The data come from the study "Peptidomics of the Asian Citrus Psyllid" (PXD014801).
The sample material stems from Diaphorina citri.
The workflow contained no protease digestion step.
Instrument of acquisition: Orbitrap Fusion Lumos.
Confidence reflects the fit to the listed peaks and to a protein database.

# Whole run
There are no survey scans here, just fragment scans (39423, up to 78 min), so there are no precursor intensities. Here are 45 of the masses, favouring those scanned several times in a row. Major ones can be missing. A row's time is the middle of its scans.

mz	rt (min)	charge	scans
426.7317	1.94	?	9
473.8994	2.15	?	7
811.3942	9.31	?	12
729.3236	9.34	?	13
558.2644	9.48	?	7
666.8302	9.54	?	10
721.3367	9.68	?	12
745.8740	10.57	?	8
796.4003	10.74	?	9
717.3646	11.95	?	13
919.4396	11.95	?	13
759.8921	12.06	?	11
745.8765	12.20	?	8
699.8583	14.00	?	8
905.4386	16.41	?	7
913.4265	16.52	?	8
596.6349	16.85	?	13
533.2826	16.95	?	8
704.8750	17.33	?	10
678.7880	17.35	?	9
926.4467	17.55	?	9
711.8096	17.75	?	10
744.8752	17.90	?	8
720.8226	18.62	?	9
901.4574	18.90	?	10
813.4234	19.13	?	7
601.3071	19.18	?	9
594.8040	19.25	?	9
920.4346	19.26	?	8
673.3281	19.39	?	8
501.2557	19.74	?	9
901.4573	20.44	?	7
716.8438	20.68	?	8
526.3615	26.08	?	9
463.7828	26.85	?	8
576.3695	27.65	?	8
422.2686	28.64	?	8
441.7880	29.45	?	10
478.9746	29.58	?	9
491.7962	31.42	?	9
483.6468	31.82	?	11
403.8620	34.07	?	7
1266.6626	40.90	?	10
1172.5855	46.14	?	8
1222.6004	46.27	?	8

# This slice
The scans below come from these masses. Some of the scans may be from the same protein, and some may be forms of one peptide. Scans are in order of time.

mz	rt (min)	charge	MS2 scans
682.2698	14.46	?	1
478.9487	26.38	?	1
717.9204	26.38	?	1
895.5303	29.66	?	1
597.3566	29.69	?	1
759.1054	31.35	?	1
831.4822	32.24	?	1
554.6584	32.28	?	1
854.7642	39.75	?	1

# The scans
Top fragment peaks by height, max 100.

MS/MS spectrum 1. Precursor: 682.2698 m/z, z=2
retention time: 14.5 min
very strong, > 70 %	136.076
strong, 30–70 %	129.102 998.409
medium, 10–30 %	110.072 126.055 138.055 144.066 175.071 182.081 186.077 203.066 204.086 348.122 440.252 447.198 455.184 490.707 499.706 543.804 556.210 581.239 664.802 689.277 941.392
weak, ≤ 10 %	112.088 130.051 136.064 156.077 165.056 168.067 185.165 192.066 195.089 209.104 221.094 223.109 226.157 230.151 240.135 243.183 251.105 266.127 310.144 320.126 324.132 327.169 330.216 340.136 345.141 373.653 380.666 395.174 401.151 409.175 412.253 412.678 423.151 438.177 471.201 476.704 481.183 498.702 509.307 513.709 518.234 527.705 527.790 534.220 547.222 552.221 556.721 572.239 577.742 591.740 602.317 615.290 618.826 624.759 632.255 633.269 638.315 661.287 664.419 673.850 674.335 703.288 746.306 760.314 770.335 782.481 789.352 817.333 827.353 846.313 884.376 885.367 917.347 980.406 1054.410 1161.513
What it could be: {"DSYGGGGHDAHGAY": "99%"}
Peak assignments:
182.081: y1
310.144: y3
447.198: y4
518.234: y5
633.269: y6
770.335: y7
827.353: y8
884.376: y9
941.392: y10
471.201: y10²⁺
998.409: y11
499.706: y11²⁺
581.239: y12²⁺
624.759: y13²⁺
203.066: b2
423.151: b4
846.313: b9
917.347: b10
1054.410: b11
527.705: b11²⁺
556.210: b12²⁺
591.740: b13²⁺
980.406: y11-H2O
490.707: y11-H2O²⁺
572.239: y12-H2O²⁺
348.122: b3-H2O
175.071: a2
195.089: int(GH)
209.104: int(AH)
221.094: int(YG)
223.109: int(SY-CO)
251.105: int(SY)
266.127: int(AHG)
324.132: int(HDA)
110.072: imm(H)
136.076: imm(Y)

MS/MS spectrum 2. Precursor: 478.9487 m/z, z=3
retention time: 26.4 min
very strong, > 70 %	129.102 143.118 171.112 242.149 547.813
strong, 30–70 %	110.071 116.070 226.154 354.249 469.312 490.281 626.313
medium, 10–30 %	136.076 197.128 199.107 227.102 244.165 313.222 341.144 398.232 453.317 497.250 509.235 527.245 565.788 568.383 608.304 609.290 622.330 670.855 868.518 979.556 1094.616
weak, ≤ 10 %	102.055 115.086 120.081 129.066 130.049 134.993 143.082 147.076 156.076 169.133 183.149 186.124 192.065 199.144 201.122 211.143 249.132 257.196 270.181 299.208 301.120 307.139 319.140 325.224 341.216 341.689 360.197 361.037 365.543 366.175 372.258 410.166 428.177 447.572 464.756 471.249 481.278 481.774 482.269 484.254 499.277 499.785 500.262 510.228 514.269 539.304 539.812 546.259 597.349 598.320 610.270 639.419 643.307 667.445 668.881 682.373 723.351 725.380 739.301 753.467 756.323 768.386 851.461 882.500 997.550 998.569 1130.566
What it could be: {"VAAVPENSVVPKKP": "99%"}
Peak assignments:
116.070: y1
244.165: y2
372.258: y3
469.312: y4
568.383: y5
667.445: y6
868.518: y8
1094.616: y10
547.813: y10²⁺
597.349: y11²⁺
171.112: b2
242.149: b3
341.216: b4
768.386: b8
226.154: y2-H2O
354.249: y3-H2O
979.556: y9-H2O
490.281: y9-H2O²⁺
539.304: y10-NH3²⁺
143.118: a2
313.222: a4
115.086: int(AA-CO)
143.082: int(AA)
169.133: int(VP-CO)
197.128: int(VP)
199.107: int(PE-CO)
199.144: int(VV)
227.102: int(PE)
257.196: int(KK)
325.224: int(VPK)
341.144: int(PEN)
428.177: int(PENS)
453.317: int(VPKK)
527.245: int(PENSV)
626.313: int(PENSVV)
102.055: imm(E)

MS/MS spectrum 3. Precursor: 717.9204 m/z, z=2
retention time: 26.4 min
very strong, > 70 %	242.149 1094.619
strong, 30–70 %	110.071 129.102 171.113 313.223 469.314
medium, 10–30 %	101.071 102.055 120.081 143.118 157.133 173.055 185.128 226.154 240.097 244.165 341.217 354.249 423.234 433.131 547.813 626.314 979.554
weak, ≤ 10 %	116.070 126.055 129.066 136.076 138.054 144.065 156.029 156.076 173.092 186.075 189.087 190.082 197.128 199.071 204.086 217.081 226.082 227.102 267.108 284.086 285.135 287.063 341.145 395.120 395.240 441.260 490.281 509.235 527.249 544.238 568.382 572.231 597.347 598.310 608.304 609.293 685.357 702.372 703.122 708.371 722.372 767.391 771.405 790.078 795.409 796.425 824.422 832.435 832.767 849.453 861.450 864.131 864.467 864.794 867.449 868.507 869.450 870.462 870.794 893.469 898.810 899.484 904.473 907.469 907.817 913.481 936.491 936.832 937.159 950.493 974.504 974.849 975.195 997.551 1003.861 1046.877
Same neutral mass as scan 2, in a different charge state and at about the same time. Shared peaks include scan 2's b4, y1, y2, y4, y5, y10, y10²⁺ and y11²⁺.
What it could be: {"VAAVPENSVVPKKP": "99%"}
Peak assignments:
116.070: y1
244.165: y2
469.314: y4
568.382: y5
1094.619: y10
547.813: y10²⁺
597.347: y11²⁺
171.113: b2
242.149: b3
341.217: b4
867.449: b9
226.154: y2-H2O
354.249: y3-H2O
979.554: y9-H2O
490.281: y9-H2O²⁺
849.453: b9-H2O
143.118: a2
313.223: a4
341.145: int(PEN)
527.249: int(PENSV)
626.314: int(PENSVV)
102.055: imm(E)

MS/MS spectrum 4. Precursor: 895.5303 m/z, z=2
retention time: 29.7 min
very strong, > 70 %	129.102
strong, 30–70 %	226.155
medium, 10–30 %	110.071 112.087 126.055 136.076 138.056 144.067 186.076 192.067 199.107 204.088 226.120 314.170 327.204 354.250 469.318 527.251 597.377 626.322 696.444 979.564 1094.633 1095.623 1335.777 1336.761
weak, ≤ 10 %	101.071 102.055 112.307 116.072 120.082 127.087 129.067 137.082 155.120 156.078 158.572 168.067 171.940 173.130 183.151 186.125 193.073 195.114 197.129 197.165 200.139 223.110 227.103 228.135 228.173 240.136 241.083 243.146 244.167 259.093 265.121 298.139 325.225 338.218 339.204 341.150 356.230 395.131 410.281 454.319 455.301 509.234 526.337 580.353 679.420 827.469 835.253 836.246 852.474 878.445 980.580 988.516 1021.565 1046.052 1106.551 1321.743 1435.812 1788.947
Against scan 3, this peptide measures about 355.22 Da heavier. Recurring here: scan 3's y1, y2, y4 and y10. Shifted by that mass: scan 3's b2 to 526.337 (b5 here), b3 to 597.377 (b6 here), b4 to 696.444 (b7 here).
What it could be: {"KNLVAAVPENSVVPKKP": "99%"}
Peak assignments:
116.072: y1
244.167: y2
469.318: y4
1094.633: y10
1335.777: y13
243.146: b2
356.230: b3
455.301: b4
526.337: b5
597.377: b6
696.444: b7
1321.743: b13
226.155: y2-H2O
354.250: y3-H2O
979.564: y9-H2O
226.120: b2-NH3
338.218: b3-H2O
339.204: b3-NH3
580.353: b6-NH3
679.420: b7-NH3
325.225: int(VPK)
327.204: int(NLV)
341.150: int(PEN)
527.251: int(PENSV)
626.322: int(PENSVV)
102.055: imm(E)

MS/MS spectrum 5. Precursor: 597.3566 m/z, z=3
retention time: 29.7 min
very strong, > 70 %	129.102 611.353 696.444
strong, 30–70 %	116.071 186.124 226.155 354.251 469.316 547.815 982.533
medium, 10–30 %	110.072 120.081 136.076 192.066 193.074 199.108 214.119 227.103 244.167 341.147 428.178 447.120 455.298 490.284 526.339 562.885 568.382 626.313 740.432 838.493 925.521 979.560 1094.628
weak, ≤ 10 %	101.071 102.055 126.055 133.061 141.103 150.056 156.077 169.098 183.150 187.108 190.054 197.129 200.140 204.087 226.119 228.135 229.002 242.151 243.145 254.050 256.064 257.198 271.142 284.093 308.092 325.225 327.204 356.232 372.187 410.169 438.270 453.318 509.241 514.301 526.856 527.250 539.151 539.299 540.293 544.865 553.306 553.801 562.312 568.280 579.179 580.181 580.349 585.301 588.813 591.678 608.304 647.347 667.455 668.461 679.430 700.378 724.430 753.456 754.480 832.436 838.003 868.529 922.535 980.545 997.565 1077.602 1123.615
The same neutral mass as scan 4, at another charge and at about the same time. Recurring here: that scan's b3, b4, b5, b7, y1, y2, y4 and y10.
What it could be: {"KNLVAAVPENSVVPKKP": "99%"}
Peak assignments:
116.071: y1
244.167: y2
469.316: y4
568.382: y5
667.455: y6
754.480: y7
868.529: y8
997.565: y9
1094.628: y10
547.815: y10²⁺
243.145: b2
356.232: b3
455.298: b4
526.339: b5
696.444: b7
922.535: b9
1123.615: b11
562.312: b11²⁺
838.003: b16²⁺
226.155: y2-H2O
354.251: y3-H2O
979.560: y9-H2O
980.545: y9-NH3
490.284: y9-H2O²⁺
1077.602: y10-NH3
539.299: y10-NH3²⁺
226.119: b2-NH3
438.270: b4-NH3
580.349: b6-NH3
553.306: b11-H2O²⁺
553.801: b11-NH3²⁺
591.678: p-NH3³⁺
242.151: int(VAA)
325.225: int(VPK)
327.204: int(NLV)
341.147: int(PEN)
428.178: int(PENS)
453.318: int(VPKK)
527.250: int(PENSV)
626.313: int(PENSVV)
102.055: imm(E)

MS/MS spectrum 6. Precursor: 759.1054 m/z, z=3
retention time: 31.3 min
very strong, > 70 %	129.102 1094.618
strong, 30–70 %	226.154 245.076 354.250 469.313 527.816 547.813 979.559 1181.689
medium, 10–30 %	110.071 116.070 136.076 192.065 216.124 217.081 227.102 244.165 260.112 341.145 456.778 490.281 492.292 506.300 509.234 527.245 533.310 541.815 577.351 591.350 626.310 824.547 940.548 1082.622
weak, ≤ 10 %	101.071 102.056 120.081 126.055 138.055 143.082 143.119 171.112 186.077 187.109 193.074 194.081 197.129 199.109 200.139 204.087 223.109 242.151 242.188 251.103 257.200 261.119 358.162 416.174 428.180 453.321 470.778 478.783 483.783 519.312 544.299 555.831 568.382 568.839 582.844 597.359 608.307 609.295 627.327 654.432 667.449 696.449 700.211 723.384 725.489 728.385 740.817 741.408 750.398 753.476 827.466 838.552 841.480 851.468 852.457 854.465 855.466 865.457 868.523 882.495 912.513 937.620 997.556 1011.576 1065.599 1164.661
Relative to scan 5, this peptide measures about 485.25 Da heavier. The peaks in common include scan 5's y2, y4, y5, y6, y8, y9, y10 and y10²⁺. Shifted by that mass: that scan's b2 to 728.385 (b6 here), b3 to 841.480 (b7 here), b4 to 940.548 (b8 here), b5 to 1011.576 (b9 here), b7 to 1181.689 (b11 here).
What it could be: {"DELKKNLVAAVPENSVVPKKP": "99%"}
Peak assignments:
116.070: y1
244.165: y2
469.313: y4
568.382: y5
667.449: y6
868.523: y8
997.556: y9
1094.618: y10
547.813: y10²⁺
245.076: b2
358.162: b3
728.385: b6
841.480: b7
940.548: b8
470.778: b8²⁺
1011.576: b9
506.300: b9²⁺
1082.622: b10
541.815: b10²⁺
1181.689: b11
591.350: b11²⁺
854.465: b16²⁺
226.154: y2-H2O
354.250: y3-H2O
979.559: y9-H2O
490.281: y9-H2O²⁺
1065.599: b10-NH3
533.310: b10-NH3²⁺
1164.661: b11-NH3
582.844: b11-NH3²⁺
217.081: a2
143.082: int(AA)
143.119: int(VA-CO)
171.112: int(VA)
187.109: int(SV)
197.129: int(VP)
199.109: int(PE-CO)
227.102: int(PE)
242.151: int(VAA)
242.188: int(LK)
257.200: int(KK)
341.145: int(PEN)
428.180: int(PENS)
453.321: int(VPKK)
527.245: int(PENSV)
626.310: int(PENSVV)
102.056: imm(E)

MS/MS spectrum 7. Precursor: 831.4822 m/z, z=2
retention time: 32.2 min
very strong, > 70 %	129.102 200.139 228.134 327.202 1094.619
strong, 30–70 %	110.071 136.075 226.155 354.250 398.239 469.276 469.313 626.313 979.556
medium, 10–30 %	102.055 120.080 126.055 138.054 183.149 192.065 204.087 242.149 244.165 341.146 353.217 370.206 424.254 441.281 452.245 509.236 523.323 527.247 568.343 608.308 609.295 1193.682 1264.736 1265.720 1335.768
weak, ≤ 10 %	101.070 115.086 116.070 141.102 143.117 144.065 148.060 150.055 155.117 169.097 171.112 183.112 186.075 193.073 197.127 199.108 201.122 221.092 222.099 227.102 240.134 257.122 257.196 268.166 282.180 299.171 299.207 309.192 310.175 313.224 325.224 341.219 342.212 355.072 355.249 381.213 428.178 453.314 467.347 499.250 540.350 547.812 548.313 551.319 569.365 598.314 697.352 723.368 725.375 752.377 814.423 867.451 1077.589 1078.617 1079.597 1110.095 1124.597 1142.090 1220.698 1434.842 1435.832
Against scan 4, the neutral mass is about 128.10 Da lighter. The peaks in common include scan 4's y1, y2, y4, y10 and y13. Moved by the same mass: scan 4's b3 to 228.134 (b2 here), b4 to 327.202 (b3 here), b5 to 398.239 (b4 here), b6 to 469.276 (b5 here), b7 to 568.343 (b6 here).
What it could be: {"NLVAAVPENSVVPKKP": "99%"}
Peak assignments:
116.070: y1
244.165: y2
469.313: y4
1094.619: y10
547.812: y10²⁺
1193.682: y11
1335.768: y13
228.134: b2
327.202: b3
398.239: b4
469.276: b5
568.343: b6
226.155: y2-H2O
354.250: y3-H2O
979.556: y9-H2O
1077.589: y10-NH3
309.192: b3-H2O
310.175: b3-NH3
381.213: b4-NH3
452.245: b5-NH3
551.319: b6-NH3
200.139: a2
299.207: a3
441.281: a5
540.350: a6
143.117: int(VA-CO)
171.112: int(VA)
197.127: int(VP)
199.108: int(PE-CO)
227.102: int(PE)
242.149: int(VAA)
257.196: int(KK)
268.166: int(AVP)
325.224: int(VPK)
341.146: int(PEN)
341.219: int(VAAV)
428.178: int(PENS)
453.314: int(VPKK)
527.247: int(PENSV)
626.313: int(PENSVV)
102.055: imm(E)
548.313: y10²⁺ isotope

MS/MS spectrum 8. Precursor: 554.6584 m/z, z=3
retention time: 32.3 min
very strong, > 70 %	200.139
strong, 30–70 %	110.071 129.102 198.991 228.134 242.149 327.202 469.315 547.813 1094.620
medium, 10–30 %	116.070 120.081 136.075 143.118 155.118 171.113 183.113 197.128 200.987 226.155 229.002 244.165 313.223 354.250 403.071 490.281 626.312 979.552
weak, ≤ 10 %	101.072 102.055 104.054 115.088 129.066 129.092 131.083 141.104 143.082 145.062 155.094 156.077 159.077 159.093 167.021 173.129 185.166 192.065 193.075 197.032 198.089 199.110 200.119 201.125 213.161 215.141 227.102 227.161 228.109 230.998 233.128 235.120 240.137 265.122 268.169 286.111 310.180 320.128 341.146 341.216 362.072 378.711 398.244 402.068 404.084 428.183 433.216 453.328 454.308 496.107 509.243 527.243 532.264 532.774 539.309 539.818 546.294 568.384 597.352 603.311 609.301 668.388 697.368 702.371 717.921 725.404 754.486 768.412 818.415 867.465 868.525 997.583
The same neutral mass as scan 7, in a different charge state and at about the same time. Shared peaks include that scan's b2, b3, b4, y1, y2, y4, y10 and y10²⁺.
What it could be: {"NLVAAVPENSVVPKKP": "99%"}
Peak assignments:
116.070: y1
244.165: y2
469.315: y4
568.384: y5
754.486: y7
868.525: y8
997.583: y9
1094.620: y10
547.813: y10²⁺
597.352: y11²⁺
668.388: y13²⁺
717.921: y14²⁺
228.134: b2
327.202: b3
398.244: b4
226.155: y2-H2O
354.250: y3-H2O
979.552: y9-H2O
490.281: y9-H2O²⁺
539.309: y10-NH3²⁺
310.180: b3-NH3
200.139: a2
242.149: int(VAA)
341.146: int(PEN)
527.243: int(PENSV)
626.312: int(PENSVV)
102.055: imm(E)
227.161: y2-H2O isotope

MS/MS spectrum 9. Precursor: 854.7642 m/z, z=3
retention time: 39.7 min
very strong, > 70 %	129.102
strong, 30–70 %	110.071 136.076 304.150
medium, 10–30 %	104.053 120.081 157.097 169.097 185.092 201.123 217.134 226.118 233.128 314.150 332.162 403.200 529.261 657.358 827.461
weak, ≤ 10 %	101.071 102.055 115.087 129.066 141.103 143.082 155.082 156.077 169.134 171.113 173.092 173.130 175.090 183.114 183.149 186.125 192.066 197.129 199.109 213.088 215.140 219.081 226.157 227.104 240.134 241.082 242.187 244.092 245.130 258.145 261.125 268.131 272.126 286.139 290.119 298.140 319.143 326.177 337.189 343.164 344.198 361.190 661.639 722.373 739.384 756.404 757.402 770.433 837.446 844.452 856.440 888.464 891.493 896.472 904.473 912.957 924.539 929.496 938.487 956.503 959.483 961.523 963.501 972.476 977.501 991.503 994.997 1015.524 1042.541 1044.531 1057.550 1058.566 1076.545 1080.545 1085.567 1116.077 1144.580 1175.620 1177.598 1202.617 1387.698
What it could be: {"LSMAMDSLKVVDQSTEGLKPQPST": "99%"}
Peak assignments:
304.150: y3
529.261: y5
657.358: y6
770.433: y7
827.461: y8
956.503: y9
1057.550: y10
1144.580: y11
1080.545: y20²⁺
201.123: b2
332.162: b3
403.200: b4
1076.545: b10
1175.620: b11
102.055: y1-H2O
286.139: y3-H2O
938.487: y9-H2O
183.114: b2-H2O
314.150: b3-H2O
173.130: a2
290.119: int(SMA)
101.071: imm(Q)
104.053: imm(M)

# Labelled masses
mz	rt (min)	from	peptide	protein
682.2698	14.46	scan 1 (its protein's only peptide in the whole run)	DSYGGGGHDAHGAY	Uncharacterized protein LOC103518989 (A0A1S3DI88) (rests on one peptide)
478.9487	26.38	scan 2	VAAVPENSVVPKKP	Uncharacterized protein LOC103515738 isoform X1 (A0A1S3DC18)
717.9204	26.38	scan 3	VAAVPENSVVPKKP	Uncharacterized protein LOC103515738 isoform X1 (A0A1S3DC18)
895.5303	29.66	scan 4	KNLVAAVPENSVVPKKP	Uncharacterized protein LOC103515738 isoform X1 (A0A1S3DC18)
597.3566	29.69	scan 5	KNLVAAVPENSVVPKKP	Uncharacterized protein LOC103515738 isoform X1 (A0A1S3DC18)
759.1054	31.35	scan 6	DELKKNLVAAVPENSVVPKKP	Uncharacterized protein LOC103515738 isoform X1 (A0A1S3DC18)
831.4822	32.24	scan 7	NLVAAVPENSVVPKKP	Uncharacterized protein LOC103515738 isoform X1 (A0A1S3DC18)
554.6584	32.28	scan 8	NLVAAVPENSVVPKKP	Uncharacterized protein LOC103515738 isoform X1 (A0A1S3DC18)
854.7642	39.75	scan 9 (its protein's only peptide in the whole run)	LSMAMDSLKVVDQSTEGLKPQPST	Uncharacterized protein LOC113470588 (A0A3Q0J8Z6) (rests on one peptide)

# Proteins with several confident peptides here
- Scans 2, 3, 4, 5, 6, 7 and 8: 4 peptides of Uncharacterized protein LOC103515738 isoform X1 (LOC103515738, A0A1S3DC18). These scans cover residues 83-103 of its 103 residues.